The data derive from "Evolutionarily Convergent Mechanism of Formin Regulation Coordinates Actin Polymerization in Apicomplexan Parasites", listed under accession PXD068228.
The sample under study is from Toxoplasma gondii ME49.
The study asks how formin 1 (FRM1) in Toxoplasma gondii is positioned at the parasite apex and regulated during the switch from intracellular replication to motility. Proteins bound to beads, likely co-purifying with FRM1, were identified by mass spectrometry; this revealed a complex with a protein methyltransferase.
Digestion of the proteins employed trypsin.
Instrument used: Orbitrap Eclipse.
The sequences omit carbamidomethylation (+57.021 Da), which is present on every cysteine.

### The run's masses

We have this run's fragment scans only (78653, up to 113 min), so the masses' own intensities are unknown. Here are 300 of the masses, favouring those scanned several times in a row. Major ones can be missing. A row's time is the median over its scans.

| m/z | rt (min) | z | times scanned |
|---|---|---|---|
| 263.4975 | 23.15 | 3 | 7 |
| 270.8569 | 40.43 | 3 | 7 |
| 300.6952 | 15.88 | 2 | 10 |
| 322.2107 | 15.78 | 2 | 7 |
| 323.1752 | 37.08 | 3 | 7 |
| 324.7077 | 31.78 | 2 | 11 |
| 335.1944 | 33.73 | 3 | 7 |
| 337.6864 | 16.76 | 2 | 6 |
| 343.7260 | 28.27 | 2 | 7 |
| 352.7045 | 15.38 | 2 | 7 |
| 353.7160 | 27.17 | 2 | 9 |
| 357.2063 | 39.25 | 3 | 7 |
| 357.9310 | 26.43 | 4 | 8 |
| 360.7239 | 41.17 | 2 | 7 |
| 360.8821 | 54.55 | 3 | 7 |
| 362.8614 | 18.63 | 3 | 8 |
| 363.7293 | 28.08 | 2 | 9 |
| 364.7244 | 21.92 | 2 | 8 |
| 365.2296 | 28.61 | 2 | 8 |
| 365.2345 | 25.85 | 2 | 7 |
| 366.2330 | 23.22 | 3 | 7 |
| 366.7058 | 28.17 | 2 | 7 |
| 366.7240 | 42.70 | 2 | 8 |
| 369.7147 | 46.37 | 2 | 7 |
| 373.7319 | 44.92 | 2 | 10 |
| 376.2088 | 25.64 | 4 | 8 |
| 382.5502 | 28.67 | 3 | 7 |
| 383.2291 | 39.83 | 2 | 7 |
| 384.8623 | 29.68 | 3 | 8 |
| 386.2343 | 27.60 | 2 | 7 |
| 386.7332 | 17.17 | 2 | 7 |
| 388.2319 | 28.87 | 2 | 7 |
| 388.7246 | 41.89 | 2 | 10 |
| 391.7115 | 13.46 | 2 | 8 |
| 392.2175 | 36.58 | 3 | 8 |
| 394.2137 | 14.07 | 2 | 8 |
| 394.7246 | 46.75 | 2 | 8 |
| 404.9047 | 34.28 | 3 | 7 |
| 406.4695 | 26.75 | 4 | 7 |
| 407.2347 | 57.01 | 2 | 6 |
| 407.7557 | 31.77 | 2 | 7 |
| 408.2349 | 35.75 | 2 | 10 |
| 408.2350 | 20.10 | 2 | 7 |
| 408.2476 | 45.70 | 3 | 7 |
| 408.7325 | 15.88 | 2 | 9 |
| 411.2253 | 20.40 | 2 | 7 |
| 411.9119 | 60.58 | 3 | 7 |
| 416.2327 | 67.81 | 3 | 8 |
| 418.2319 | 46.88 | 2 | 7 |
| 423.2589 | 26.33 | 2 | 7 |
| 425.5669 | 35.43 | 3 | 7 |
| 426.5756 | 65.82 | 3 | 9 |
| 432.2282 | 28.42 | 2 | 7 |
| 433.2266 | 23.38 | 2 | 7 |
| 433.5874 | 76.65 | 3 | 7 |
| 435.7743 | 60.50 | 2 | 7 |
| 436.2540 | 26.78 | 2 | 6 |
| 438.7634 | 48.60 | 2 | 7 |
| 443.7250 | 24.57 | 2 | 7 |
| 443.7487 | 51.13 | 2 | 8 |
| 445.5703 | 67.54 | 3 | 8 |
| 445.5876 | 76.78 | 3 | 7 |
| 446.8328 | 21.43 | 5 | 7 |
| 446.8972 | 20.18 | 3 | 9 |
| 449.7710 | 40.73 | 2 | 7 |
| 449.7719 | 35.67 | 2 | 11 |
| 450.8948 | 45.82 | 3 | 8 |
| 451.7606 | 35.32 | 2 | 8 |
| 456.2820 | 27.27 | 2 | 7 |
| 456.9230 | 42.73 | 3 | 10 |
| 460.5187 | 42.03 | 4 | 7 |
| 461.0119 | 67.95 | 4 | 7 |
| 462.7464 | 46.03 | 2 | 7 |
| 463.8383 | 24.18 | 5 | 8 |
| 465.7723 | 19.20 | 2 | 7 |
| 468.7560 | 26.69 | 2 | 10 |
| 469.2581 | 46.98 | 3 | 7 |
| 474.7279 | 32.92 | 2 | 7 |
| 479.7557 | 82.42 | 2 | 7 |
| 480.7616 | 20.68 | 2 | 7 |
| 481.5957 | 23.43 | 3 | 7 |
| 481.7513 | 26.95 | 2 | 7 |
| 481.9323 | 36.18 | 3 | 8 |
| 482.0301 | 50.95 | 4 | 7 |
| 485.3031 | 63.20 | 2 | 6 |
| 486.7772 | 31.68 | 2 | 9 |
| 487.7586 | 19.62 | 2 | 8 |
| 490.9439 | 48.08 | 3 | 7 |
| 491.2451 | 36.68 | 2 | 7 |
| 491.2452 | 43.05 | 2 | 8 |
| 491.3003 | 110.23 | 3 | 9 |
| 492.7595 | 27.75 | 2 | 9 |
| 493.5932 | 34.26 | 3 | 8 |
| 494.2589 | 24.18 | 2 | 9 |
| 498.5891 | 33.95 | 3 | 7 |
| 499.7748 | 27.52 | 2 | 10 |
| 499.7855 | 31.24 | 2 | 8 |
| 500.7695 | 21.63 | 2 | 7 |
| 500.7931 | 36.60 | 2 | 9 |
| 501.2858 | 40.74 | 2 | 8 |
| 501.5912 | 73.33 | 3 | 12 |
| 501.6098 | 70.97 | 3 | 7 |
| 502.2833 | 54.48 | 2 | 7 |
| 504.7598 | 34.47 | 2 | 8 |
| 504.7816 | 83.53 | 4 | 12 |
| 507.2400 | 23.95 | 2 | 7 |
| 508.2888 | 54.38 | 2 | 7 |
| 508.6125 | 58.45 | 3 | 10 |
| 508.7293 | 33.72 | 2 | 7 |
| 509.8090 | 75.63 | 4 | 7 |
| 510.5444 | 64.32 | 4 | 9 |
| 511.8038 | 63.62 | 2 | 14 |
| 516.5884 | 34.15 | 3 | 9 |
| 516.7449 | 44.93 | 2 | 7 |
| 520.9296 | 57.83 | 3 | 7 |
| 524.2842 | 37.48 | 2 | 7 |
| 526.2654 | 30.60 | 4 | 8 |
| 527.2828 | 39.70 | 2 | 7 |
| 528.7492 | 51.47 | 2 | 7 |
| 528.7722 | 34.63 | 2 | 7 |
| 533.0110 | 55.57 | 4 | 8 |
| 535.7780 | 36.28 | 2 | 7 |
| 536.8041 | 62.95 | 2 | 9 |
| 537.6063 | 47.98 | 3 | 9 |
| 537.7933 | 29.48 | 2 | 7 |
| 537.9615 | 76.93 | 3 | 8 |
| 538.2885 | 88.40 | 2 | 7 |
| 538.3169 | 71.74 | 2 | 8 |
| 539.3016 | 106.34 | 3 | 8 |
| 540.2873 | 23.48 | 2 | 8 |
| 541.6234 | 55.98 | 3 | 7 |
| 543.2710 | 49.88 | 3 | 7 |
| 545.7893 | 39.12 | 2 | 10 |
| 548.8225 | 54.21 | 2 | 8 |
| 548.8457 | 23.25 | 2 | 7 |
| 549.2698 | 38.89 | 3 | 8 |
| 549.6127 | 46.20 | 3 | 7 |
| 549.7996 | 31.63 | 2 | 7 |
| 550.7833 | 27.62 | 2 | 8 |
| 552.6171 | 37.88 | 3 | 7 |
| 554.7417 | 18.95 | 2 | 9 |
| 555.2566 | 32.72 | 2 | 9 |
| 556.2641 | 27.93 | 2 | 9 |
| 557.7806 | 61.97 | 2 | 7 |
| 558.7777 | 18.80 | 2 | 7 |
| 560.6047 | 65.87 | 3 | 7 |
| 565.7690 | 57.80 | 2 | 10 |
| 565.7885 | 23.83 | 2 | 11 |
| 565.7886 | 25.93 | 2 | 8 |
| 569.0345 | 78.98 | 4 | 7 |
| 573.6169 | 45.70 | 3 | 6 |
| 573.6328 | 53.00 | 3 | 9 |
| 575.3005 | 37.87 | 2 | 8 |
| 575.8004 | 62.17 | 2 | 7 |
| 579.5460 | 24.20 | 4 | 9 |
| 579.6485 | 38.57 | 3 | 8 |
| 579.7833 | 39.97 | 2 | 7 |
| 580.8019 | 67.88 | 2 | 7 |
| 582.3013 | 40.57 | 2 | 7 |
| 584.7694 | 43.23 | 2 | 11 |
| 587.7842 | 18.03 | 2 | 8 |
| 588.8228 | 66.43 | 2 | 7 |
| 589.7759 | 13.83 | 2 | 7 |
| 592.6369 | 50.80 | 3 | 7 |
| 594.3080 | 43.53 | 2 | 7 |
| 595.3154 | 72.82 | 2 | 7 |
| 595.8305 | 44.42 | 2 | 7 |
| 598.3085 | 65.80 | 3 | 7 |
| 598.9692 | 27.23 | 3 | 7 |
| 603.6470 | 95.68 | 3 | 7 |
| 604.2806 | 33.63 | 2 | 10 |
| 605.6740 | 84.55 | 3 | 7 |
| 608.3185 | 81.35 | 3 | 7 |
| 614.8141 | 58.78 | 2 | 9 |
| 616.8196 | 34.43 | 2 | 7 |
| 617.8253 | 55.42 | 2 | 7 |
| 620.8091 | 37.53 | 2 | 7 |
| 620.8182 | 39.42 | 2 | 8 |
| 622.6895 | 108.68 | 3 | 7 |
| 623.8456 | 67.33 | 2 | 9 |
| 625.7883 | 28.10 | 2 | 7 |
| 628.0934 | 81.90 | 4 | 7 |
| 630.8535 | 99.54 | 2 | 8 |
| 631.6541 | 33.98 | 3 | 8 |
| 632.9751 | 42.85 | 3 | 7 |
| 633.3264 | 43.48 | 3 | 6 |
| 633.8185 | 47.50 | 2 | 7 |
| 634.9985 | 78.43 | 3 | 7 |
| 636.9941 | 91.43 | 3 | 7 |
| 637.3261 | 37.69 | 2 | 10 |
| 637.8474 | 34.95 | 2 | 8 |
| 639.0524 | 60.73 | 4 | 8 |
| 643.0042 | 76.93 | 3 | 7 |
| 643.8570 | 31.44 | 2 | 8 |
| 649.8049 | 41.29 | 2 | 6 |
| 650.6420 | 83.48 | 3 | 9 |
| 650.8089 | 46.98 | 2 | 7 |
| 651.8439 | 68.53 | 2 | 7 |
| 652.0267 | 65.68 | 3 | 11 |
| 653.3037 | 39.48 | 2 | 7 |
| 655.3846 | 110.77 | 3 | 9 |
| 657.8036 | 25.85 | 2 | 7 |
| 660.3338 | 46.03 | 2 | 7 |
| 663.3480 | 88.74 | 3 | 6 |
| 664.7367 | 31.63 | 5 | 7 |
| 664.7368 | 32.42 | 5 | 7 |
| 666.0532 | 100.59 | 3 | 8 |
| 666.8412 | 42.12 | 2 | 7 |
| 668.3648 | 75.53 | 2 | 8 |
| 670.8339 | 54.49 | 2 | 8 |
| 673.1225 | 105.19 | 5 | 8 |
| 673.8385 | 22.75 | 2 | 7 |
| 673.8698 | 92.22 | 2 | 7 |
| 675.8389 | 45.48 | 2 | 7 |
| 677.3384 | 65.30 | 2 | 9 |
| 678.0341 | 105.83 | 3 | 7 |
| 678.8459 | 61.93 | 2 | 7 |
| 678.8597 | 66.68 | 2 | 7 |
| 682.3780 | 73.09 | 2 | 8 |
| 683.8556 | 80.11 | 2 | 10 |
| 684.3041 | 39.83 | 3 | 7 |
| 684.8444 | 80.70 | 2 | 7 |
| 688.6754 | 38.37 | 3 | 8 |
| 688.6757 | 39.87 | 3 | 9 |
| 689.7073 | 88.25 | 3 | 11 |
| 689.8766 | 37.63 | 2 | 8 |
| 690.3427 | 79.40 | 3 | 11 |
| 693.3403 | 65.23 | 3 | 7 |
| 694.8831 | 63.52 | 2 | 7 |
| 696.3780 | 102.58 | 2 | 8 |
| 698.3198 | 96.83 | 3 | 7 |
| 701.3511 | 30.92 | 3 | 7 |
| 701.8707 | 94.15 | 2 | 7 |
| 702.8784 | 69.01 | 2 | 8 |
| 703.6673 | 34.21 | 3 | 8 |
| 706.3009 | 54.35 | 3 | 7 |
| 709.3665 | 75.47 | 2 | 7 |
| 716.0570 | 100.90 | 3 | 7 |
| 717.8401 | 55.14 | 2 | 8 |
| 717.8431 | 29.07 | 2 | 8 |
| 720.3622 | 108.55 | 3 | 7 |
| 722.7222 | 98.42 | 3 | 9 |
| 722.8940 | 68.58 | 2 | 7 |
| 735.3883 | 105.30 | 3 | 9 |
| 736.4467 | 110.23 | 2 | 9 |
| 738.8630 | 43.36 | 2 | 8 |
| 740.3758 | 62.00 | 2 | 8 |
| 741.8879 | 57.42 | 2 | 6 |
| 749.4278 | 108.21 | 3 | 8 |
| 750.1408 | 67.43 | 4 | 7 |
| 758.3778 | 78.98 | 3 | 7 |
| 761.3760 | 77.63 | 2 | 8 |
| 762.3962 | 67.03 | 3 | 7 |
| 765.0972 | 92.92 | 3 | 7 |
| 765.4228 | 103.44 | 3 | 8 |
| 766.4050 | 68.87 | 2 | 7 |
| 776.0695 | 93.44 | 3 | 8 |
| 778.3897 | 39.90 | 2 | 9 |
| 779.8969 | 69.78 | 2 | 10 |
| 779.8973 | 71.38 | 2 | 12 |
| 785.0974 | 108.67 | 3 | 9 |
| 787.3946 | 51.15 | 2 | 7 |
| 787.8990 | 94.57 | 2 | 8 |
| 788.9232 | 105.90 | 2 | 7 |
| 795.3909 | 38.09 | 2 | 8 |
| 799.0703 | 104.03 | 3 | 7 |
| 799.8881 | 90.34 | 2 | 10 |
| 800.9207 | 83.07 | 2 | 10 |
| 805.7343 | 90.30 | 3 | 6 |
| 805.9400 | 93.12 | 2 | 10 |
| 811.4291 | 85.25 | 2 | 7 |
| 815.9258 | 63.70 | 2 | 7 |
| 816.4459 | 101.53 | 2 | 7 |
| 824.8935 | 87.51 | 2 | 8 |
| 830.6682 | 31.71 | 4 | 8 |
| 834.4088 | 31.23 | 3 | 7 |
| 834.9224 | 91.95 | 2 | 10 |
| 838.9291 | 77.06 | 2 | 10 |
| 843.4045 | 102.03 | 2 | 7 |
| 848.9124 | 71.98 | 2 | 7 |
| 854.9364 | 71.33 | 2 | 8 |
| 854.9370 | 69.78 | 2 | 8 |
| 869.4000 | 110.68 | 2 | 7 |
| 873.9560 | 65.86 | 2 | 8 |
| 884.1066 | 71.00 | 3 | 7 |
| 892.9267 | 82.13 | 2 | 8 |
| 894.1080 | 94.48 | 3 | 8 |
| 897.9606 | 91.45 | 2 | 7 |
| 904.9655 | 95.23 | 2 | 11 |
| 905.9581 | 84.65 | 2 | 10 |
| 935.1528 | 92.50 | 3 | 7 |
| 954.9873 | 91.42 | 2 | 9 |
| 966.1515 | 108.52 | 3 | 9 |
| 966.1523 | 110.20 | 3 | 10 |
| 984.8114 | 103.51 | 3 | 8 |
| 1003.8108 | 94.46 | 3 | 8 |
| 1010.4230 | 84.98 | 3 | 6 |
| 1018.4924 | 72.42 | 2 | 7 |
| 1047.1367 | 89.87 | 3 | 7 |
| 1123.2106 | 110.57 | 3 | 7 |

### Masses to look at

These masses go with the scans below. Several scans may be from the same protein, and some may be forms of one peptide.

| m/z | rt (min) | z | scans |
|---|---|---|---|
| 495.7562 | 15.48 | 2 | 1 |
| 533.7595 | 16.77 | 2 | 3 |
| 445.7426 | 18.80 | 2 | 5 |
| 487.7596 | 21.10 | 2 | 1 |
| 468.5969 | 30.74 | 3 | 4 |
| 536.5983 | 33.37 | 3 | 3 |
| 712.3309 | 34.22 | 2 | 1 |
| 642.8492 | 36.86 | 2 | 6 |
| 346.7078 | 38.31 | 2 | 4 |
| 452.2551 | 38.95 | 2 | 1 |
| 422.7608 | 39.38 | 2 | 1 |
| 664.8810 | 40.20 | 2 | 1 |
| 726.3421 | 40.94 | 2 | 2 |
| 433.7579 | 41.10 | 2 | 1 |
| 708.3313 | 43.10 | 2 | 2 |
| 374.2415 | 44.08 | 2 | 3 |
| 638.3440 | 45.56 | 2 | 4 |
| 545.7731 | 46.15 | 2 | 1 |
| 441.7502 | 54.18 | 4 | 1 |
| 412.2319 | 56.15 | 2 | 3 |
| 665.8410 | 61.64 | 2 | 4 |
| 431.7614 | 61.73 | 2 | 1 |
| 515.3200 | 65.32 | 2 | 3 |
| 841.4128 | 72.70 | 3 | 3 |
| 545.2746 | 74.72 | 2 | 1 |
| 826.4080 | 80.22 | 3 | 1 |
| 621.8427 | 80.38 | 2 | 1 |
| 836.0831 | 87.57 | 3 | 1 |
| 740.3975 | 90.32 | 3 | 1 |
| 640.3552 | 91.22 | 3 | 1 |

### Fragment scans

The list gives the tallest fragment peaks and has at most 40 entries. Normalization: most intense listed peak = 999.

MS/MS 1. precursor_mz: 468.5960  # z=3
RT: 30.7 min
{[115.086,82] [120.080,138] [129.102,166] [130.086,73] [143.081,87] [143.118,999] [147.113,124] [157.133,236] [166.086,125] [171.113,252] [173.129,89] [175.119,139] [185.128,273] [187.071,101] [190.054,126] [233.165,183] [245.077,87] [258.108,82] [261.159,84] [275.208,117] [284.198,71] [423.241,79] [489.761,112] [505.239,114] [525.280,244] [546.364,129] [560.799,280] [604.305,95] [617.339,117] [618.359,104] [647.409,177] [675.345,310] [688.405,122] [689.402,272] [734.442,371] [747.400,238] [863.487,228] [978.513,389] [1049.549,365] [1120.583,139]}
Annotated peaks: {"int AA-CO": 115.086, "y1-H2O": 129.102, "y1-NH3": 130.086, "int AA": 143.081, "a2": 143.118, "y1": 147.113, "int LA-CO": 157.133, "b2": 171.113, "int LA": 185.128, "int AD": 187.071, "int DE": 245.077, "int AAD": 258.108, "y2": 275.208, "b3": 284.198, "y8-H2O^2": 423.241, "y9^2": 489.761, "y10^2": 525.280, "y5": 546.364, "y11^2": 560.799, "y12^2": 617.339, "y6": 647.409, "y7": 734.442, "y8": 863.487, "y9": 978.513, "y10": 1049.549, "y11": 1120.583}
Likeliest peptide: GILAADESTGTIKK
Certainty: high
Alternative assignments: none
Protein: Fructose-bisphosphate aldolase 1 (ald-1, Q8I8I2)

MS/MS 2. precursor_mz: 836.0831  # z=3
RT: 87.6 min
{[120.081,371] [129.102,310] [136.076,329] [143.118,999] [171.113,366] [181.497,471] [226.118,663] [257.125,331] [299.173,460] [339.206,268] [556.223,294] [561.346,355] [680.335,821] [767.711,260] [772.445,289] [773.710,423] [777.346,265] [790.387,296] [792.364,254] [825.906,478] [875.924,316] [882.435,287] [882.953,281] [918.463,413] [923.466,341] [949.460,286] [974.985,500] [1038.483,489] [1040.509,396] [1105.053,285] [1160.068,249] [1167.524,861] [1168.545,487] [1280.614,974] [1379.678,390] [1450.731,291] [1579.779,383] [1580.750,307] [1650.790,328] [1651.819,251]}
Annotated peaks: {"immonium Y": 136.076, "a2": 143.118, "b2": 171.113, "int QQ": 257.125, "b3": 299.173, "y6": 680.335, "y7-H2O": 777.346, "y14^2": 790.387, "y15^2": 825.906, "y16^2": 882.435, "y8": 923.466, "y18^2": 974.985, "y9": 1038.483, "y19^2": 1040.509, "y21-NH3^2": 1160.068, "y10": 1167.524, "y21^2": 1168.545, "y11": 1280.614, "y12": 1379.678, "y13": 1450.731, "y14": 1579.779, "y15": 1650.790}
Likeliest peptide: GIQQMNALAEAVIEDKDGEYVGR
Certainty: high
Alternative assignments: none
Protein: Ribosome biogenesis regulatory protein (TGME49_320450, A0A125YFE6)

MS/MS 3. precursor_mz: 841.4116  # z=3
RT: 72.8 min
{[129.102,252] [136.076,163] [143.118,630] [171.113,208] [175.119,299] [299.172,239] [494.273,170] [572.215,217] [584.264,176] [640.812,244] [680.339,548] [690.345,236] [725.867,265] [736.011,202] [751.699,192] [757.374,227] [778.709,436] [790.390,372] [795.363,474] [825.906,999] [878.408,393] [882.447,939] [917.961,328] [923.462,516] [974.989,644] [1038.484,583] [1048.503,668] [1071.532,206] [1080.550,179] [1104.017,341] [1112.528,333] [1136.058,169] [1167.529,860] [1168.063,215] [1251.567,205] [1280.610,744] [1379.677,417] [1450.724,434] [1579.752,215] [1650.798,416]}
Relative to scan 2, this peptide measures about 15.99 Da heavier. The peaks in common include scan 2's y12, y13, y14, y14^2, y15, y15^2, y16^2 and y18^2. Moved by the same mass, divided by the ion's charge: that scan's y19^2 to 1048.503.
Annotated peaks: {"immonium Y": 136.076, "a2": 143.118, "b2": 171.113, "y1": 175.119, "b3": 299.172, "y4": 494.273, "y10^2": 584.264, "y11^2": 640.812, "y6": 680.339, "y12^2": 690.345, "y13^2": 725.867, "y14^2": 790.390, "y7": 795.363, "y15^2": 825.906, "y16^2": 882.447, "y17^2": 917.961, "y8": 923.462, "y18^2": 974.989, "y9": 1038.484, "y19^2": 1048.503, "y20-NH3^2": 1104.017, "y20^2": 1112.528, "y10": 1167.529, "y21-NH3^2": 1168.063, "y11": 1280.610, "y12": 1379.677, "y13": 1450.724, "y14": 1579.752, "y15": 1650.798}
Likeliest peptide: GIQQM(ox)NALAEAVIEDKDGEYVGR
Certainty: high
Alternative assignments: none
Protein: Ribosome biogenesis regulatory protein (TGME49_320450, A0A125YFE6)

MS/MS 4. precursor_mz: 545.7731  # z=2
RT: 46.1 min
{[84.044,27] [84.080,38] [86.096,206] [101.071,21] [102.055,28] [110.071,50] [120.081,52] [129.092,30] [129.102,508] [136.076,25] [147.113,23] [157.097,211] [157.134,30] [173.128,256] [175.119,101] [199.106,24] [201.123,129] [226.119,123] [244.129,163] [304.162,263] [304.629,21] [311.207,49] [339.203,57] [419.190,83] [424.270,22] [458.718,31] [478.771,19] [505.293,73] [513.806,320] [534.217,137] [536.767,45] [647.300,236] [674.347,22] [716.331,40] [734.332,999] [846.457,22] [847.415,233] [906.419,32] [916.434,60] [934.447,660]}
Annotated peaks: {"immonium E-H2O": 84.044, "immonium L/I": 86.096, "immonium E": 102.055, "a2": 129.102, "b2": 157.097, "int SL-CO": 173.128, "y1": 175.119, "int SL": 201.123, "b3-H2O": 226.119, "b3": 244.129, "y2": 304.162, "b4-H2O": 339.203, "y3": 419.190, "y8-H2O^2": 458.718, "y4": 534.217, "precursor-H2O^2": 536.767, "y5": 647.300, "y6": 734.332, "y7": 847.415, "b9": 916.434, "y8": 934.447}
Likeliest peptide: GVSLSLDDER
Certainty: high
Alternative assignments: none
Protein: Ribosome biogenesis regulatory protein (TGME49_320450, A0A125YFE6)

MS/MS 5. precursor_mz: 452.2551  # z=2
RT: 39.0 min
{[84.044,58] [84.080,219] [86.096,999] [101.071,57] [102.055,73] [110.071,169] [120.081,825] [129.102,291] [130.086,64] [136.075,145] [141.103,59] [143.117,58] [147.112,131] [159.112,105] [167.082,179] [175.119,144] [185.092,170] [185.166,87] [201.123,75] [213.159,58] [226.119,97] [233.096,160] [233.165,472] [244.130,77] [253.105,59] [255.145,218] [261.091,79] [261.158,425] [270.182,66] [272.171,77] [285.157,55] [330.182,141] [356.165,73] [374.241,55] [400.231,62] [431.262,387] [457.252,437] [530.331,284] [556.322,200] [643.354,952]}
Annotated peaks: {"immonium L/I": 86.096, "immonium F": 120.081, "y1": 175.119, "int LS": 201.123, "int GAP": 226.119, "a2": 233.165, "int SVG": 244.130, "y2-NH3": 255.145, "b2": 261.158, "y2": 272.171, "int VGGA": 285.157, "b3-H2O": 330.182, "y4": 400.231, "y5": 457.252, "y6": 556.322, "y7": 643.354}
Likeliest peptide: FLSVGGAPR
Certainty: high
Alternative assignments: none
Protein: Transmembrane protein (TGRH88_026180, A0A7J6KAS4)

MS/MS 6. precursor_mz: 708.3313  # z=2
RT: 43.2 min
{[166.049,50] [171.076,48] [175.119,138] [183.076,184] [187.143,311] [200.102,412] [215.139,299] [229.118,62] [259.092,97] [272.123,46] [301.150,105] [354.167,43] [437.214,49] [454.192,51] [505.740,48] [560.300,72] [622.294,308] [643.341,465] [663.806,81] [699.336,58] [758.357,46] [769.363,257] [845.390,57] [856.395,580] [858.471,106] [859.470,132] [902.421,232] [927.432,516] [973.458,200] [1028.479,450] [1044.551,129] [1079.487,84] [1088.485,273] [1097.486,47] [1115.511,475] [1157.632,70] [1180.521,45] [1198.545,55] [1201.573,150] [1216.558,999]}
Annotated peaks: {"y1": 175.119, "b2-NH3": 183.076, "b2": 200.102, "b3": 301.150, "y3": 437.214, "y9-H2O^2": 505.740, "y5": 622.294, "y12-H2O^2": 663.806, "y6": 769.363, "y7": 856.395, "y8": 927.432, "y9": 1028.479, "y10": 1115.511, "y11-H2O": 1198.545, "y11": 1216.558}
Likeliest peptide: AQTSTASFGQFDR
Certainty: high
Alternative assignments: none
Protein: Ribosome biogenesis regulatory protein (TGME49_320450, A0A125YFE6)

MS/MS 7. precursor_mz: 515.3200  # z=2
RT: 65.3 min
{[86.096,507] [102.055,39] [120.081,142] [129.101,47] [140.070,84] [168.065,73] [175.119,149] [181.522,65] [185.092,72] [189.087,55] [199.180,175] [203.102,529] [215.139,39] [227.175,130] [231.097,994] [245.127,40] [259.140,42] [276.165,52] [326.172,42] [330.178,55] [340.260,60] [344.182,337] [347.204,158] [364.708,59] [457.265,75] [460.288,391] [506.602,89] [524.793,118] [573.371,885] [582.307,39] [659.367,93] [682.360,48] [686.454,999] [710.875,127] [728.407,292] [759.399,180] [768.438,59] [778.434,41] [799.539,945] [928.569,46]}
Annotated peaks: {"immonium L/I": 86.096, "immonium E": 102.055, "y1": 175.119, "int LI-CO": 199.180, "b2": 215.139, "int LI": 227.175, "b3-H2O": 326.172, "b3": 344.182, "b4": 457.265, "y4": 460.288, "y5": 573.371, "y6": 686.454}
Likeliest peptide: TLELIVSVR
Certainty: high
Alternative assignments: none
Protein: Transmembrane protein (TGRH88_026180, A0A7J6KAS4)

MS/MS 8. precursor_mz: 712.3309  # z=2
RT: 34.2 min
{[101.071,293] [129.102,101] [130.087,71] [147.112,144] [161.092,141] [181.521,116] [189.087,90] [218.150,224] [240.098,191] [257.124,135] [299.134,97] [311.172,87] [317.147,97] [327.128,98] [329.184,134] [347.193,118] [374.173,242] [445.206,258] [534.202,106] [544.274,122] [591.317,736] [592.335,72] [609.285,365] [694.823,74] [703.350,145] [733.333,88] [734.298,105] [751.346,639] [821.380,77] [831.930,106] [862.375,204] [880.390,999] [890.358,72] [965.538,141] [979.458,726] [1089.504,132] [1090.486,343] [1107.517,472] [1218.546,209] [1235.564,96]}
Annotated peaks: {"immonium Q": 101.071, "y1-H2O": 129.102, "y1-NH3": 130.087, "y1": 147.112, "a2": 161.092, "b2": 189.087, "y2": 218.150, "int QQ": 257.124, "b3-H2O": 299.134, "b3": 317.147, "y3-H2O": 329.184, "y3": 347.193, "int PFE": 374.173, "b4": 445.206, "int ECPF": 534.202, "b5": 544.274, "y5": 591.317, "y10-H2O^2": 609.285, "y6-H2O": 733.333, "y6": 751.346, "y7-H2O": 862.375, "y7": 880.390, "y8": 979.458, "y9-H2O": 1089.504, "y9-NH3": 1090.486, "y9": 1107.517, "y10-NH3": 1218.546, "y10": 1235.564}
Likeliest peptide: TSQQVECPFEAK
Certainty: high
Alternative assignments: none
Protein: Ribosome biogenesis regulatory protein (TGME49_320450, A0A125YFE6)

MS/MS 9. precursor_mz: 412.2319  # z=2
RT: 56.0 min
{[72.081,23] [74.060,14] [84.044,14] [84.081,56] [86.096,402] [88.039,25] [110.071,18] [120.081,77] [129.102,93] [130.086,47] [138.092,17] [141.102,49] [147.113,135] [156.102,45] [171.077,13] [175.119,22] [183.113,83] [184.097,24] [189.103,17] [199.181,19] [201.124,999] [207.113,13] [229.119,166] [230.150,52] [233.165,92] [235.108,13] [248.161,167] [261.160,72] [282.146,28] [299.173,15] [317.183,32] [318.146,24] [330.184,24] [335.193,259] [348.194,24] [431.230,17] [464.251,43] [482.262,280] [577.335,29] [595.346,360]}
Annotated peaks: {"immonium T": 74.060, "immonium K-NH3": 84.081, "immonium L/I": 86.096, "a1": 88.039, "immonium F": 120.081, "y1-H2O": 129.102, "y1-NH3": 130.086, "y1": 147.113, "a2": 201.124, "int FS-CO": 207.113, "b2": 229.119, "y2-H2O": 230.150, "int LF-CO": 233.165, "int FS": 235.108, "y2": 248.161, "int LF": 261.160, "y3-H2O": 317.183, "int LFS-H2O": 330.184, "y3": 335.193, "int LFS": 348.194, "y4-H2O": 464.251, "y4": 482.262, "y5-H2O": 577.335, "y5": 595.346}
Likeliest peptide: DLLFSTK
Certainty: high
Alternative assignments: none
Protein: Fructose-bisphosphate aldolase 1 (ald-1, Q8I8I2)

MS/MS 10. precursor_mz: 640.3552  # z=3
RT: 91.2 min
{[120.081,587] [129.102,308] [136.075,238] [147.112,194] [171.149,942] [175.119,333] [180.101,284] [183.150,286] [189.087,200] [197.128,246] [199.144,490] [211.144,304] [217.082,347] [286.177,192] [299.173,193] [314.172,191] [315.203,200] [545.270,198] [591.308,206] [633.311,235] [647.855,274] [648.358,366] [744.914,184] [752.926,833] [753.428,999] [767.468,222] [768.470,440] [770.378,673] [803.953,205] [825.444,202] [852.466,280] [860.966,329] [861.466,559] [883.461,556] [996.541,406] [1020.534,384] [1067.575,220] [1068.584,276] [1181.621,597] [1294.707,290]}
Annotated peaks: {"a2": 171.149, "y1": 175.119, "int PL-CO": 183.150, "int DT-CO": 189.087, "b2": 199.144, "int PL": 211.144, "int DT": 217.082, "a3": 286.177, "int LNA": 299.173, "b3": 314.172, "y10^2": 591.308, "y5": 633.311, "y11^2": 647.855, "y11^2 13C": 648.358, "y13^2": 752.926, "y13^2 13C": 753.428, "y6": 770.378, "y15^2": 860.966, "y15^2 13C": 861.466, "y7": 883.461, "y8": 996.541, "y9": 1067.575, "y9 13C": 1068.584, "y10": 1181.621, "y11": 1294.707}
Likeliest peptide: VVDTPLLNALLHCQAVR
Certainty: high
Alternative assignments: none
Protein: Transmembrane protein (TGRH88_026180, A0A7J6KAS4)

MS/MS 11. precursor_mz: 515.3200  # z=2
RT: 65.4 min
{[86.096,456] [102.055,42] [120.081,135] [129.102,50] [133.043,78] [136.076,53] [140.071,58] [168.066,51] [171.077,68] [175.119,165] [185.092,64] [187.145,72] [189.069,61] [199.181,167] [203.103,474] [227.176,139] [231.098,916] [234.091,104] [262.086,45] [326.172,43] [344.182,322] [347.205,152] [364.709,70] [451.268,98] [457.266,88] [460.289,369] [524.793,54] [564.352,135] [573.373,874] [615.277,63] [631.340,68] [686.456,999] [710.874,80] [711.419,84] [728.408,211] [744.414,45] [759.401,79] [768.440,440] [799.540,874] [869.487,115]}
Annotated peaks: {"immonium L/I": 86.096, "immonium E": 102.055, "y1": 175.119, "int LL-CO": 199.181, "a2": 203.103, "int LL": 227.176, "b2": 231.098, "b3-H2O": 326.172, "b3": 344.182, "b4": 457.266, "y4": 460.289, "y5": 573.373, "y6": 686.456, "y7": 799.540}
Likeliest peptide: TELLIVSVR
Certainty: medium
Alternative assignments: TLELIVSVR (very low)
Two adjacent residues could be the other way round.

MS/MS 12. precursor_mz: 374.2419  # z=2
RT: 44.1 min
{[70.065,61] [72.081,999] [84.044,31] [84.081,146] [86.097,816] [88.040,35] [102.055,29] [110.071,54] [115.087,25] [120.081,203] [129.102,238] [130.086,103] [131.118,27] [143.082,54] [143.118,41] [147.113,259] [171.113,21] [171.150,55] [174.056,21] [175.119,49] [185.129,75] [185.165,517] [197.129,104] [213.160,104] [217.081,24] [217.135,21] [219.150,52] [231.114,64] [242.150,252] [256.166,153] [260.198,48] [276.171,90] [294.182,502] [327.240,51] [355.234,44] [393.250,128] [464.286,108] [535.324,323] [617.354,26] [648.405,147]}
Annotated peaks: {"immonium V": 72.081, "immonium K-NH3": 84.081, "immonium L/I": 86.097, "int AA-CO": 115.087, "immonium F": 120.081, "y1-H2O": 129.102, "y1-NH3": 130.086, "int AA": 143.082, "int AV-CO": 143.118, "y1": 147.113, "int AV": 171.113, "int LA": 185.129, "a2": 185.165, "b2": 213.160, "int AAV": 242.150, "int LAA": 256.166, "y2-H2O": 276.171, "y2": 294.182, "a4": 327.240, "b4": 355.234, "y3": 393.250, "y4": 464.286, "y5": 535.324, "y6": 648.405}
Likeliest peptide: VLAAVFK
Certainty: high
Alternative assignments: none
Protein: Fructose-bisphosphate aldolase 1 (ald-1, Q8I8I2)

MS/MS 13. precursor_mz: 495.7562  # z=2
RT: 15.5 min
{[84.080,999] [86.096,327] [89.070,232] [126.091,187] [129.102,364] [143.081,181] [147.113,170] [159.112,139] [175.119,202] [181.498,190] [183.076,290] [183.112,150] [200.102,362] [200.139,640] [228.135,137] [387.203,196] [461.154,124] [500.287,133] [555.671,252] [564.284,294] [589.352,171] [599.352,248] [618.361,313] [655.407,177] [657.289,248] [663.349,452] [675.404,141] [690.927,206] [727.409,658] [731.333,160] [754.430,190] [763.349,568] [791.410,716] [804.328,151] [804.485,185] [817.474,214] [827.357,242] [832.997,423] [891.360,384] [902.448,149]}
Annotated peaks: {"immonium L/I": 86.096, "y1": 175.119, "b2-NH3": 183.076, "b2": 200.102, "y6-H2O^2": 387.203, "y4": 564.284, "y5-CH4SO": 599.352, "y5": 663.349, "y6-CH4SO": 727.409, "y6": 791.410, "y7-NH3": 902.448}
Likeliest peptide: AQQVLM(ox)ER
Certainty: high
Alternative assignments: none
Protein: Fructose-bisphosphate aldolase 1 (ald-1, Q8I8I2)

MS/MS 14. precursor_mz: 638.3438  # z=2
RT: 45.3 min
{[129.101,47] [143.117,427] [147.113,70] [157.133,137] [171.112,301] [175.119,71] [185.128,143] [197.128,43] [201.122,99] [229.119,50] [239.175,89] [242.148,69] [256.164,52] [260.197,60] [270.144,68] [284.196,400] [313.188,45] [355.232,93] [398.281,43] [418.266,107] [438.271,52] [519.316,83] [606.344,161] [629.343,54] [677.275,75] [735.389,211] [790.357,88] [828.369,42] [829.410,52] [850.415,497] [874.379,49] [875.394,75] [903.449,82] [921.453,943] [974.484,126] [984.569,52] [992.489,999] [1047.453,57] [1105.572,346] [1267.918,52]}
Compared with scan 1, the neutral mass is about 128.09 Da lighter. Shared peaks include that scan's b2, b3 and y1. Shifted by that mass: scan 1's y5 to 418.266 (y4 here), y6 to 519.316 (y5 here), y7 to 606.344 (y6 here), y8 to 735.389 (y7 here), y9 to 850.415 (y8 here).
Annotated peaks: {"y1-H2O": 129.101, "a2": 143.117, "y1": 147.113, "int LA-CO": 157.133, "b2": 171.112, "int LA": 185.128, "int LAA": 256.164, "y2": 260.197, "b3": 284.196, "b4": 355.232, "y4": 418.266, "y5": 519.316, "y6": 606.344, "precursor-H2O^2": 629.343, "y7": 735.389, "y8": 850.415, "y9-H2O": 903.449, "y9": 921.453, "y10-H2O": 974.484, "y10": 992.489, "y11": 1105.572}
Likeliest peptide: GILAADESTGTIK
Certainty: high
Alternative assignments: none
Protein: Fructose-bisphosphate aldolase 1 (ald-1, Q8I8I2)

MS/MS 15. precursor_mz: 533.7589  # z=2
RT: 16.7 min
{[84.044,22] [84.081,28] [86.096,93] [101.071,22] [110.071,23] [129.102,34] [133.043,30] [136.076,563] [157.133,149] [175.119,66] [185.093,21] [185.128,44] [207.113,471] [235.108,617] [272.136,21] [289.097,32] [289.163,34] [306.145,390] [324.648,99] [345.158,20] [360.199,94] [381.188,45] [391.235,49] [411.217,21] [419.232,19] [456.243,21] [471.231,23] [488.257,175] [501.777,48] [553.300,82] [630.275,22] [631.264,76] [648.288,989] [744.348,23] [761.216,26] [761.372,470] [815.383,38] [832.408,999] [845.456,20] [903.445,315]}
Annotated peaks: {"immonium Q-NH3": 84.044, "immonium L/I": 86.096, "immonium Q": 101.071, "immonium C(cam)": 133.043, "immonium Y": 136.076, "int AI-CO": 157.133, "y1": 175.119, "int AI": 185.128, "a2": 207.113, "b2": 235.108, "y2-NH3": 272.136, "int CQ": 289.097, "y2": 289.163, "b3": 306.145, "y5^2": 324.648, "int AIC": 345.158, "y3": 360.199, "y6^2": 381.188, "a4": 391.235, "b4": 419.232, "y4-NH3": 471.231, "y4": 488.257, "y5-NH3": 631.264, "y5": 648.288, "y6-NH3": 744.348, "y6": 761.372, "y7-NH3": 815.383, "y7": 832.408, "y8": 903.445}
Likeliest peptide: YAAICQANR
Certainty: high
Alternative assignments: none
Protein: Fructose-bisphosphate aldolase 1 (ald-1, Q8I8I2)

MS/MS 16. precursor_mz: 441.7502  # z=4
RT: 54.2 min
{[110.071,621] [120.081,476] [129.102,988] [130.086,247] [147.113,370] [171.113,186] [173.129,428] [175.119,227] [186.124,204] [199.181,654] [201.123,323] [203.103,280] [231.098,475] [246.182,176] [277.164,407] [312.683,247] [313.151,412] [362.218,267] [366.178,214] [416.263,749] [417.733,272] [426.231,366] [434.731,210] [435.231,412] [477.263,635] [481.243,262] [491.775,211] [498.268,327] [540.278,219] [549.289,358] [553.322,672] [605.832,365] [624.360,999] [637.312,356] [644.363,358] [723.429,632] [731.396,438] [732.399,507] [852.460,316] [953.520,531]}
Annotated peaks: {"immonium H": 110.071, "int VA": 171.113, "int LS-CO": 173.129, "y1": 175.119, "b2": 186.124, "int LS": 201.123, "int TE-CO": 203.103, "int TE": 231.098, "y5^2": 277.164, "y6^2": 312.683, "int PTN": 313.151, "y7^2": 362.218, "y4": 416.263, "y8-H2O^2": 417.733, "y9^2": 477.263, "b5-NH3": 481.243, "b5": 498.268, "y5": 553.322, "y6": 624.360, "y7": 723.429, "y14-H2O^2": 732.399, "y9": 953.520}
Likeliest peptide: GKPTNLSITEVAHGLAR
Certainty: high
Alternative assignments: none
Protein: Fructose-bisphosphate aldolase 1 (ald-1, Q8I8I2)

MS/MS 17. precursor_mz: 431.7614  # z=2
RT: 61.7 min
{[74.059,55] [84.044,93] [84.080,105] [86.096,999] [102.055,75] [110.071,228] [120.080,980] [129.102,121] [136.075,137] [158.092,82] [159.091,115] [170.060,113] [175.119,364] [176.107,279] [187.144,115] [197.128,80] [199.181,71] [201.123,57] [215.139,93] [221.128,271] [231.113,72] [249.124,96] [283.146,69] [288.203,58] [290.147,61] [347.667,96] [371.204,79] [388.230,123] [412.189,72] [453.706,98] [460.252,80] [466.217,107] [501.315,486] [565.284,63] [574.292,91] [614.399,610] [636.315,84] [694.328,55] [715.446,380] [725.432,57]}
Annotated peaks: {"a1": 74.059, "immonium L/I": 86.096, "immonium F": 120.080, "y1-NH3": 158.092, "y1": 175.119, "a2": 221.128, "b2-H2O": 231.113, "b2": 249.124, "y3-NH3": 371.204, "y3": 388.230, "y4": 501.315, "y5": 614.399}
Likeliest peptide: TFLLVNR
Certainty: fairly high
Alternative assignments: none
Protein: Transmembrane protein (TGRH88_026180, A0A7J6KAS4)

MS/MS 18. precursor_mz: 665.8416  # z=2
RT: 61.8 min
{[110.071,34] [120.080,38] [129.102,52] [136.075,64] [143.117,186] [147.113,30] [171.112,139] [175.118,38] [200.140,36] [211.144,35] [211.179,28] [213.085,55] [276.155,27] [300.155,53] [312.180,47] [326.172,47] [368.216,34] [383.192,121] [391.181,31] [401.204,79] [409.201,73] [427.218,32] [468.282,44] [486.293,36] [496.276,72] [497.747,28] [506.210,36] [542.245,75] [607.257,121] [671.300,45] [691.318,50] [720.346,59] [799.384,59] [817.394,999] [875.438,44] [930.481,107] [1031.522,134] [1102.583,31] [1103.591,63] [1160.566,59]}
Annotated peaks: {"y1-H2O": 129.102, "a2": 143.117, "y1": 147.113, "b2": 171.112, "int LP": 211.144, "y2": 276.155, "b3": 300.155, "b4-H2O": 383.192, "y3": 391.181, "b4": 401.204, "y7^2": 409.201, "int PLTD": 427.218, "b5-H2O": 496.276, "y4": 506.210, "int PLTDD": 542.245, "y5": 607.257, "y6": 720.346, "y7-H2O": 799.384, "y7": 817.394, "y8": 930.481, "y9": 1031.522, "y10": 1160.566}
Likeliest peptide: GLETLPLTDDEK
Certainty: high
Alternative assignments: none
Protein: Fructose-bisphosphate aldolase 1 (ald-1, Q8I8I2)

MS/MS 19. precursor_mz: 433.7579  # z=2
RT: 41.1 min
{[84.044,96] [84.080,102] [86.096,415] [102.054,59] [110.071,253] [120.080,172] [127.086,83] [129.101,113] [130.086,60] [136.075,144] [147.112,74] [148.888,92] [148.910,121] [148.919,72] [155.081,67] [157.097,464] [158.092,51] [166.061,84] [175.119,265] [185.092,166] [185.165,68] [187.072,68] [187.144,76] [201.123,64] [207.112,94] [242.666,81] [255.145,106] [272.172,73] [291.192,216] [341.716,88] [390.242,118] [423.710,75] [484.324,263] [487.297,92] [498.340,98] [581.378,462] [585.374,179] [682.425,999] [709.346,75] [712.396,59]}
Annotated peaks: {"immonium L/I": 86.096, "a2": 157.097, "y1-NH3": 158.092, "y1": 175.119, "b2": 185.092, "int SL": 201.123, "y2-NH3": 255.145, "y2": 272.172, "y6^2": 341.716, "y7^2": 390.242, "y4": 498.340, "y5": 585.374, "y6": 682.425}
Likeliest peptide: SPPSLLPR
Certainty: high
Alternative assignments: none
Protein: Transmembrane protein (TGRH88_026180, A0A7J6KAS4)

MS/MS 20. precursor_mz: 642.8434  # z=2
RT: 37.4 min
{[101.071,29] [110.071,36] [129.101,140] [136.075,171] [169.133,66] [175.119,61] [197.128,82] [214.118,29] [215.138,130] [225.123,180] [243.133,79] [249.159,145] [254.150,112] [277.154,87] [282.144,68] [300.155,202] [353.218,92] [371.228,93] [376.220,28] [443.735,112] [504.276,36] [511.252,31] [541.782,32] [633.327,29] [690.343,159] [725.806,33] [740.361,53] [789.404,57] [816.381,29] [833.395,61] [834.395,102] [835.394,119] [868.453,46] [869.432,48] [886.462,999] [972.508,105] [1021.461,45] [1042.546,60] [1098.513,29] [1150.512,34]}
Annotated peaks: {"immonium Q": 101.071, "y1-H2O": 129.101, "int VP-CO": 169.133, "int VP": 197.128, "a2": 215.138, "b2-H2O": 225.123, "b2": 243.133, "int GVP": 254.150, "b3-H2O": 282.144, "b3": 300.155, "int GVPV": 353.218, "y3": 376.220, "y8^2": 443.735, "y4": 504.276, "int PVGEQ": 511.252, "y5": 633.327, "y6": 690.343, "y7": 789.404, "y8-H2O": 868.453, "y8-NH3": 869.432, "y8": 886.462, "y10": 1042.546}
Likeliest peptide: ELGVPVGEQTQK
Certainty: high
Alternative assignments: none
Protein: Transmembrane protein (TGRH88_026180, A0A7J6KAS4)

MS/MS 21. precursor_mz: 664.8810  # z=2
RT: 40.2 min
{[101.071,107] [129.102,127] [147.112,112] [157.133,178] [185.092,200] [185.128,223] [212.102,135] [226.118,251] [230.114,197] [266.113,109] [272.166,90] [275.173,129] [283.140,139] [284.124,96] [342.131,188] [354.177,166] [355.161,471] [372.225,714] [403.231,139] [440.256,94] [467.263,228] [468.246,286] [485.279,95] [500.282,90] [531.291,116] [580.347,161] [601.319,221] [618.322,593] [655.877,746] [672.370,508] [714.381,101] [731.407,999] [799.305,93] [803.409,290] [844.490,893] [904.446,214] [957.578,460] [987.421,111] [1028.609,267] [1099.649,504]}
Annotated peaks: {"y1": 147.112, "b3": 272.166, "b5": 485.279, "precursor-H2O^2": 655.877, "y6-NH3": 714.381, "y6": 731.407, "y7": 844.490}
Likeliest peptide: TGLGRLETEPKK
Certainty: fairly high
Alternative assignments: none
Protein: Transmembrane protein (TGME49_276980, S8GAR8)

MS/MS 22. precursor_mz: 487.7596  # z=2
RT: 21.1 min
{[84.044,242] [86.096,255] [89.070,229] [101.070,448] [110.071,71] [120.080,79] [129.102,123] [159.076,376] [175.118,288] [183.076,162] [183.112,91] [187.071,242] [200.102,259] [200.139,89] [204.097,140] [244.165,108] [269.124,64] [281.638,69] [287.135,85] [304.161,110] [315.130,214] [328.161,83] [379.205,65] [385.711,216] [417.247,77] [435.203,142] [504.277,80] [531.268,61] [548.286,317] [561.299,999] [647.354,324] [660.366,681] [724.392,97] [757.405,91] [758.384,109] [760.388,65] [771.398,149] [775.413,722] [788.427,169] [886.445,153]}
Relative to scan 13, the neutral mass is about 15.99 Da lighter. Recurring here: that scan's b2 and y1. Moved by the same mass: scan 13's y4 to 548.286, y5 to 647.354, y6 to 775.413.
Annotated peaks: {"immonium E-H2O": 84.044, "immonium L/I": 86.096, "immonium Q": 101.070, "y1": 175.118, "b2-NH3": 183.076, "b2": 200.102, "y2-NH3": 287.135, "y2": 304.161, "b3": 328.161, "y6-H2O^2": 379.205, "y3": 435.203, "y4": 548.286, "y5": 647.354, "y6-H2O": 757.405, "y6-NH3": 758.384, "y6": 775.413, "y7-NH3": 886.445}
Likeliest peptide: AQQVLMER
Certainty: high
Alternative assignments: none
Protein: Fructose-bisphosphate aldolase 1 (ald-1, Q8I8I2)
Another precursor seems to contribute: DAQVGSLER (2+, m/z 487.75): b2 187.071, b3 315.130, y3 417.247, y4 504.277, y5 561.299, y6 660.366, y7 788.427

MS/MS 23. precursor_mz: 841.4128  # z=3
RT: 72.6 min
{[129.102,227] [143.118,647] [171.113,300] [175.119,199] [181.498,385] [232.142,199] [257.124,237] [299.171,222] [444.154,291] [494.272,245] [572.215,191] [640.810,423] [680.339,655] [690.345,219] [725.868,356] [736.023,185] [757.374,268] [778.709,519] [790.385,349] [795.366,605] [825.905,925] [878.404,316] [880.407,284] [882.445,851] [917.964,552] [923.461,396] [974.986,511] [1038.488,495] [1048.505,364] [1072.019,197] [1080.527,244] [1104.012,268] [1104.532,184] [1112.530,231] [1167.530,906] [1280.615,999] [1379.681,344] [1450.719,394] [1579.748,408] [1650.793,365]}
Same precursor as scan 3 and at about the same time. Recurring here: scan 3's y14^2, y15, y15^2, y16^2, y17^2, y18^2, y19^2 and y20^2.
Annotated peaks: {"a2": 143.118, "b2": 171.113, "y1": 175.119, "y2": 232.142, "int QQ": 257.124, "b3": 299.171, "y4": 494.272, "y11^2": 640.810, "y6": 680.339, "y12^2": 690.345, "y13^2": 725.868, "y14^2": 790.385, "y7": 795.366, "y15^2": 825.905, "y16^2": 882.445, "y17^2": 917.964, "y8": 923.461, "y18^2": 974.986, "y9": 1038.488, "y19^2": 1048.505, "y20-CH4SO^2": 1080.527, "y20-NH3^2": 1104.012, "y20^2": 1112.530, "y10": 1167.530, "y11": 1280.615, "y12": 1379.681, "y13": 1450.719, "y14": 1579.748, "y15": 1650.793}
Likeliest peptide: GIQQM(ox)NALAEAVIEDKDGEYVGR
Certainty: high
Alternative assignments: none
Protein: Ribosome biogenesis regulatory protein (TGME49_320450, A0A125YFE6)

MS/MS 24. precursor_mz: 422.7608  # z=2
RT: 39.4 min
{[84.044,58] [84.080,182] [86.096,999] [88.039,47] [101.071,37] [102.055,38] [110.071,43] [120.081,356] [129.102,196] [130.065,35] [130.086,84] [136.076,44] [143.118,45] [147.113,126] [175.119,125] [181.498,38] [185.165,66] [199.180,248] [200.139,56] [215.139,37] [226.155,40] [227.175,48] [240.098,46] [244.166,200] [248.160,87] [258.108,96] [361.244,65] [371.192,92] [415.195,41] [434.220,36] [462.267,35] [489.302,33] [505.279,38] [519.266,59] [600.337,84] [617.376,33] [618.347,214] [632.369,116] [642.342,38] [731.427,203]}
Annotated peaks: {"immonium E-H2O": 84.044, "immonium K-NH3": 84.080, "immonium L/I": 86.096, "immonium Q": 101.071, "immonium E": 102.055, "y1-H2O": 129.102, "y1-NH3": 130.086, "y1": 147.113, "a2": 199.180, "int LT": 215.139, "b2": 227.175, "int EQ-H2O": 240.098, "y2": 248.160, "int EQ": 258.108, "y3": 361.244, "int LEQ": 371.192, "y4": 489.302, "y5-H2O": 600.337, "y5": 618.347, "y6": 731.427}
Likeliest peptide: LLEQLTK
Certainty: high
Alternative assignments: none
Protein: Transmembrane protein (TGRH88_026180, A0A7J6KAS4)

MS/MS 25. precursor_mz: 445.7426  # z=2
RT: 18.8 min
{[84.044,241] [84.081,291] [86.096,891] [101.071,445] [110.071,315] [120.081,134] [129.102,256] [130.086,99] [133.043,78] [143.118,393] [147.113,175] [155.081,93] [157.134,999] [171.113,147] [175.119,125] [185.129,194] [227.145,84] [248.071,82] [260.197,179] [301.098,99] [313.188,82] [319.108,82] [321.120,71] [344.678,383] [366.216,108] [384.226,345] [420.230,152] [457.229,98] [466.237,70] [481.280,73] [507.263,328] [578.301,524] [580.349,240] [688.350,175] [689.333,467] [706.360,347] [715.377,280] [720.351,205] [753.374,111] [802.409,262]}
Annotated peaks: {"immonium Q-NH3": 84.044, "immonium K-NH3": 84.081, "immonium L/I": 86.096, "immonium Q": 101.071, "y1-H2O": 129.102, "y1-NH3": 130.086, "immonium C(cam)": 133.043, "y1": 147.113, "a2": 157.134, "b2": 185.129, "int SC": 248.071, "y2": 260.197, "int ASC-H2O": 301.098, "b3": 313.188, "int ASC": 319.108, "y6-H2O^2": 344.678, "b4-H2O": 366.216, "b4": 384.226, "y3": 420.230, "y4": 507.263, "y5": 578.301, "y6-H2O": 688.350, "y6-NH3": 689.333, "y6": 706.360, "y7-NH3": 802.409}
Likeliest peptide: ALQASCLK
Certainty: high
Alternative assignments: none
Protein: Fructose-bisphosphate aldolase 1 (ald-1, Q8I8I2)

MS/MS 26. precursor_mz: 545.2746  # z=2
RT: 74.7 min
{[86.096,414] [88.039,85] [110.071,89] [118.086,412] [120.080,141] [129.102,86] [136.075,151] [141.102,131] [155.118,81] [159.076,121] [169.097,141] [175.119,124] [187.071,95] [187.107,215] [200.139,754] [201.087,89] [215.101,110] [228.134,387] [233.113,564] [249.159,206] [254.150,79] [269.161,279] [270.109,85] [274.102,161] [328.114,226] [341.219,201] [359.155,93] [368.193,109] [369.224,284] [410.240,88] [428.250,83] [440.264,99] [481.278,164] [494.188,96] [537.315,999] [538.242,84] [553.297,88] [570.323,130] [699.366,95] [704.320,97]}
Annotated peaks: {"immonium L/I": 86.096, "immonium D": 88.039, "y1": 118.086, "int SA": 159.076, "int AD": 187.071, "a2": 200.139, "int AE": 201.087, "y2-H2O": 215.101, "b2": 228.134, "y2": 233.113, "int SAD": 274.102, "b3": 341.219, "int SAAE": 359.155, "b4-H2O": 410.240, "b4": 428.250, "b5-H2O": 481.278, "b6-NH3": 553.297, "b6": 570.323, "b7": 699.366}
Likeliest peptide: NILSAAESADV
Certainty: high
Alternative assignments: none
Protein: Ribosome biogenesis regulatory protein (TGME49_320450, A0A125YFE6)

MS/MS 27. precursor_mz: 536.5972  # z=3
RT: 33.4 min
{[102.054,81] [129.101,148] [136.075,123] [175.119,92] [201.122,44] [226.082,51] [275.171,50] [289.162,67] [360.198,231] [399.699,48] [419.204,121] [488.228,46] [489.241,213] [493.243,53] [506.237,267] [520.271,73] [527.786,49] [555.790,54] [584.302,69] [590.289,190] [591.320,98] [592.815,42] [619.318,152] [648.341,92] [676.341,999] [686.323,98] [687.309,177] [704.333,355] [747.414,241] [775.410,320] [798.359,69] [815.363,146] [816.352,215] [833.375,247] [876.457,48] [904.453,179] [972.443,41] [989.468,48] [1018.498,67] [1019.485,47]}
Annotated peaks: {"immonium E": 102.054, "y1": 175.119, "int SI": 201.122, "y2": 289.162, "y3": 360.198, "b3": 419.204, "b4-H2O": 488.228, "y4": 489.241, "b4": 506.237, "y5": 590.289, "b5": 619.318, "b6": 676.341, "y6-H2O": 686.323, "y6-NH3": 687.309, "y6": 704.333, "a7": 747.414, "b7": 775.410, "y7-H2O": 815.363, "y7-NH3": 816.352, "y7": 833.375, "a8": 876.457, "b8": 904.453, "y9-NH3": 972.443, "y9": 989.468, "b9": 1018.498}
Likeliest peptide: RFDSIGVENTEANR
Certainty: high
Alternative assignments: none
Protein: Fructose-bisphosphate aldolase 1 (ald-1, Q8I8I2)

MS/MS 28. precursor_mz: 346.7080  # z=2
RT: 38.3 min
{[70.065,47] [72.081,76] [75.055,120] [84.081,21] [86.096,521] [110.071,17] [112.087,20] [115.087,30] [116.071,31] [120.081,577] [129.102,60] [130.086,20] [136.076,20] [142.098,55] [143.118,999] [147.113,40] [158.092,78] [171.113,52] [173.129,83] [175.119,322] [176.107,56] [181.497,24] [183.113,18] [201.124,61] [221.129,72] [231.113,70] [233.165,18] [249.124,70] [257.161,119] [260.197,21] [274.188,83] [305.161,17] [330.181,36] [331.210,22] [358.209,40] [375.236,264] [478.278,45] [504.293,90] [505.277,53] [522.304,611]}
Annotated peaks: none
Likeliest peptide: no peptide assigned

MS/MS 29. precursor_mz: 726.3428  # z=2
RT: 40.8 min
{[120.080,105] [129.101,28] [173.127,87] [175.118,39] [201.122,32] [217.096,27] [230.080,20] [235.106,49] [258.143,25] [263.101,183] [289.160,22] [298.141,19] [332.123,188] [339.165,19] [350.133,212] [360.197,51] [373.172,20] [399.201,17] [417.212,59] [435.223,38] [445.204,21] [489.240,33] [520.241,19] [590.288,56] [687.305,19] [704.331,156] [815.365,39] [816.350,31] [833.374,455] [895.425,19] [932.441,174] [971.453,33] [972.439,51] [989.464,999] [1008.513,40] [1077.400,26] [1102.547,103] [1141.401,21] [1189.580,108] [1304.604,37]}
Compared with scan 27, the neutral mass is about 156.10 Da lighter. Shared peaks include scan 27's y1, y2, y3, y4, y5, y6, y7 and y9. Moved by the same mass: scan 27's b3 to 263.101 (b2 here), b4 to 350.133 (b3 here), b6 to 520.241 (b5 here).
Annotated peaks: {"immonium F": 120.080, "int SI-CO": 173.127, "y1": 175.118, "int SI": 201.122, "a2": 235.106, "int SIG": 258.143, "b2": 263.101, "y2": 289.160, "b3-H2O": 332.123, "b3": 350.133, "y3": 360.197, "int DSIG": 373.172, "b4-H2O": 445.204, "y4": 489.240, "b5": 520.241, "y5": 590.288, "y6-NH3": 687.305, "y6": 704.331, "y7-H2O": 815.365, "y7-NH3": 816.350, "y7": 833.374, "y8": 932.441, "y9-H2O": 971.453, "y9-NH3": 972.439, "y9": 989.464, "y10": 1102.547, "y11": 1189.580, "y12": 1304.604}
Likeliest peptide: FDSIGVENTEANR
Certainty: high
Alternative assignments: none
Protein: Fructose-bisphosphate aldolase 1 (ald-1, Q8I8I2)

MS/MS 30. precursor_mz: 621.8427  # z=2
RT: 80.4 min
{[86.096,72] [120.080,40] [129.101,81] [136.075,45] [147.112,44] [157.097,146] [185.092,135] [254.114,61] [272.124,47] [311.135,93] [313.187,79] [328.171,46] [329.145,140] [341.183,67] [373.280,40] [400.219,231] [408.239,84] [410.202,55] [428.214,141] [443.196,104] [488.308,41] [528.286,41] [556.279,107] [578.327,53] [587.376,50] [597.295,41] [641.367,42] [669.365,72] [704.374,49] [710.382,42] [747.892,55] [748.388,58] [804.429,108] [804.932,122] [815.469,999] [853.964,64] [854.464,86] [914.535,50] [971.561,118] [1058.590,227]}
Annotated peaks: {"immonium L/I": 86.096, "y1-H2O": 129.101, "y1": 147.112, "a2": 157.097, "b2": 185.092, "b3-H2O": 254.114, "b3": 272.124, "b4-H2O": 311.135, "int VPM": 328.171, "b4": 329.145, "int PSGV": 341.183, "y3": 373.280, "a5": 400.219, "y7^2": 408.239, "b5-H2O": 410.202, "b5": 428.214, "int PMVD": 443.196, "y4": 488.308, "int PMVDL": 556.279, "y11^2": 578.327, "y5": 587.376, "int PMVDLL": 669.365, "y7": 815.469, "y8": 914.535, "y9": 971.561, "y10": 1058.590}
Likeliest peptide: SPSGVPMVDLLK
Certainty: high
Alternative assignments: none
Protein: Fructose-bisphosphate aldolase 1 (ald-1, Q8I8I2)

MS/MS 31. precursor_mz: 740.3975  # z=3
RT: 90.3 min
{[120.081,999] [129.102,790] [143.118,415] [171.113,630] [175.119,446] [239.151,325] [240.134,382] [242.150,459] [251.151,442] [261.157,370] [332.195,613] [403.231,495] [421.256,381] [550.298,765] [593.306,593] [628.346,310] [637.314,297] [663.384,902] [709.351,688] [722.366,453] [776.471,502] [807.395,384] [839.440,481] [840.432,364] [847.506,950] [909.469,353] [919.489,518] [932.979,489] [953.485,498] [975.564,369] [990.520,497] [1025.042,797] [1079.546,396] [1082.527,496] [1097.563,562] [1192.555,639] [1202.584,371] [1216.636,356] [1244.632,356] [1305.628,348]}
Annotated peaks: {"immonium F": 120.081, "y1-H2O": 129.102, "a2": 143.118, "b2": 171.113, "b3": 242.150, "y2": 261.157, "y3": 332.195, "y4": 403.231, "y5": 550.298, "y6": 663.384, "b14^2": 722.366, "y7": 776.471, "y8": 847.506, "b9": 909.469, "y17^2": 932.979, "y9": 975.564, "y19^2": 1025.042, "b11-H2O": 1079.546, "b11": 1097.563, "a12": 1216.636, "b12": 1244.632}
Likeliest peptide: VAALGRPDETSFQALLFAANK
Certainty: high
Alternative assignments: none
Protein: Transmembrane protein (TGRH88_026180, A0A7J6KAS4)

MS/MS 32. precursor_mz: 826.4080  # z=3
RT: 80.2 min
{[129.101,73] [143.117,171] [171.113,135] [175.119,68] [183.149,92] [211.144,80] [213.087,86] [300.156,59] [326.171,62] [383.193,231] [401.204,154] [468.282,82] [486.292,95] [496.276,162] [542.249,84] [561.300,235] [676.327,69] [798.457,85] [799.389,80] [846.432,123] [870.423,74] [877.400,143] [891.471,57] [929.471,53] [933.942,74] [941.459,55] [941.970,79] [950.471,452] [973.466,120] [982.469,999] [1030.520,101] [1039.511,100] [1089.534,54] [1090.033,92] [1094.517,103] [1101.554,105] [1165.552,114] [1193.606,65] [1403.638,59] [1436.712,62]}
Relative to scan 18, this peptide measures about 1146.53 Da heavier. The peaks in common include that scan's b2, b3 and b4. Shifted by that mass, divided by the ion's charge: scan 18's y7^2 to 982.469 (y18^2 here).
Annotated peaks: {"a2": 143.117, "b2": 171.113, "y1": 175.119, "int LP-CO": 183.149, "int LP": 211.144, "b3": 300.156, "b4-H2O": 383.193, "b4": 401.204, "b5-H2O": 496.276, "int PLTDD": 542.249, "y5": 561.300, "y6": 676.327, "y8": 846.432, "y16^2": 877.400, "y9-CH4SO": 929.471, "y17^2": 933.942, "y18-CH4SO^2": 950.471, "y18-H2O^2": 973.466, "y18^2": 982.469, "y10-CH4SO": 1030.520, "y20^2": 1089.534, "y20^2 13C": 1090.033, "y10": 1094.517, "y11-CH4SO": 1101.554, "y11": 1165.552}
Likeliest peptide: GLETLPLTDDEKATM(ox)GLDGLSER
Certainty: high
Alternative assignments: none
Protein: Fructose-bisphosphate aldolase 1 (ald-1, Q8I8I2)

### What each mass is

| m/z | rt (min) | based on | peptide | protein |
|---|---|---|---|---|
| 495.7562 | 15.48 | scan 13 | AQQVLM(ox)ER | ald-1 |
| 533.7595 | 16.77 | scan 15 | YAAICQANR | ald-1 |
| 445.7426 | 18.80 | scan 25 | ALQASCLK | ald-1 |
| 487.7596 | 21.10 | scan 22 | AQQVLMER | ald-1 |
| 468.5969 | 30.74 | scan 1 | GILAADESTGTIKK | ald-1 |
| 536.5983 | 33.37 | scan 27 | RFDSIGVENTEANR | ald-1 |
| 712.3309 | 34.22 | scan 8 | TSQQVECPFEAK | Ribosome biogenesis regulatory protein (A0A125YFE6) |
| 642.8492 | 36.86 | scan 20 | ELGVPVGEQTQK | Transmembrane protein (A0A7J6KAS4) |
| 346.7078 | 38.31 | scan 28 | unassigned | - |
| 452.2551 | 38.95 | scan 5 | FLSVGGAPR | Transmembrane protein (A0A7J6KAS4) |
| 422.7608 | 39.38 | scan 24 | LLEQLTK | Transmembrane protein (A0A7J6KAS4) |
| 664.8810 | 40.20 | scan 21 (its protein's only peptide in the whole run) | TGLGRLETEPKK | Transmembrane protein (S8GAR8) (rests on one peptide) |
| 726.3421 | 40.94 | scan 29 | FDSIGVENTEANR | ald-1 |
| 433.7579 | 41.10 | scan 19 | SPPSLLPR | Transmembrane protein (A0A7J6KAS4) |
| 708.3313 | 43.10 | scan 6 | AQTSTASFGQFDR | Ribosome biogenesis regulatory protein (A0A125YFE6) |
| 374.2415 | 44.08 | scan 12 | VLAAVFK | ald-1 |
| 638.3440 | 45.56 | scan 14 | GILAADESTGTIK | ald-1 |
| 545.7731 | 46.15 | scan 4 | GVSLSLDDER | Ribosome biogenesis regulatory protein (A0A125YFE6) |
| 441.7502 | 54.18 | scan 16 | GKPTNLSITEVAHGLAR | ald-1 |
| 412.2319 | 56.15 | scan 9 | DLLFSTK | ald-1 |
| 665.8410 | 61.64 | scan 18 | GLETLPLTDDEK | ald-1 |
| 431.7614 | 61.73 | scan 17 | TFLLVNR | Transmembrane protein (A0A7J6KAS4) |
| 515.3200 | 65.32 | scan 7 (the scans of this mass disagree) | TLELIVSVR | Transmembrane protein (A0A7J6KAS4) |
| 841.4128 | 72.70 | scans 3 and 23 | GIQQM(ox)NALAEAVIEDKDGEYVGR | Ribosome biogenesis regulatory protein (A0A125YFE6) |
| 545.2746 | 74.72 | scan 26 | NILSAAESADV | Ribosome biogenesis regulatory protein (A0A125YFE6) |
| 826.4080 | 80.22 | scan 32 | GLETLPLTDDEKATM(ox)GLDGLSER | ald-1 |
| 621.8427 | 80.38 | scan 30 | SPSGVPMVDLLK | ald-1 |
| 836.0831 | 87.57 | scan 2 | GIQQMNALAEAVIEDKDGEYVGR | Ribosome biogenesis regulatory protein (A0A125YFE6) |
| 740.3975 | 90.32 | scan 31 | VAALGRPDETSFQALLFAANK | Transmembrane protein (A0A7J6KAS4) |
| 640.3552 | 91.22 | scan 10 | VVDTPLLNALLHCQAVR | Transmembrane protein (A0A7J6KAS4) |

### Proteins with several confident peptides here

- Scans 1, 9, 12, 13, 14, 15, 16, 18, 22, 25, 27, 29, 30 and 32: 13 peptides of Fructose-bisphosphate aldolase 1 (ald-1, Q8I8I2). These scans cover residues 29-56, 61-67, 87-98, 111-133, 158-183, 210-216, 305-312 and 324-331 of its 363 residues.
- Scans 2, 3, 4, 6, 8, 23 and 26: 5 peptides of Ribosome biogenesis regulatory protein (TGME49_320450, A0A125YFE6). These scans cover residues 138-160, 182-193, 263-275, 291-300 and 309-319 of its 319 residues.
- Scans 5, 7, 10, 17, 19, 20, 24 and 31: 8 peptides of Transmembrane protein (TGRH88_026180, A0A7J6KAS4). These scans cover residues 920-928, 1713-1721, 1727-1733, 2119-2126, 2158-2174, 2205-2225, 2343-2349 and 2601-2612 of its 3222 residues.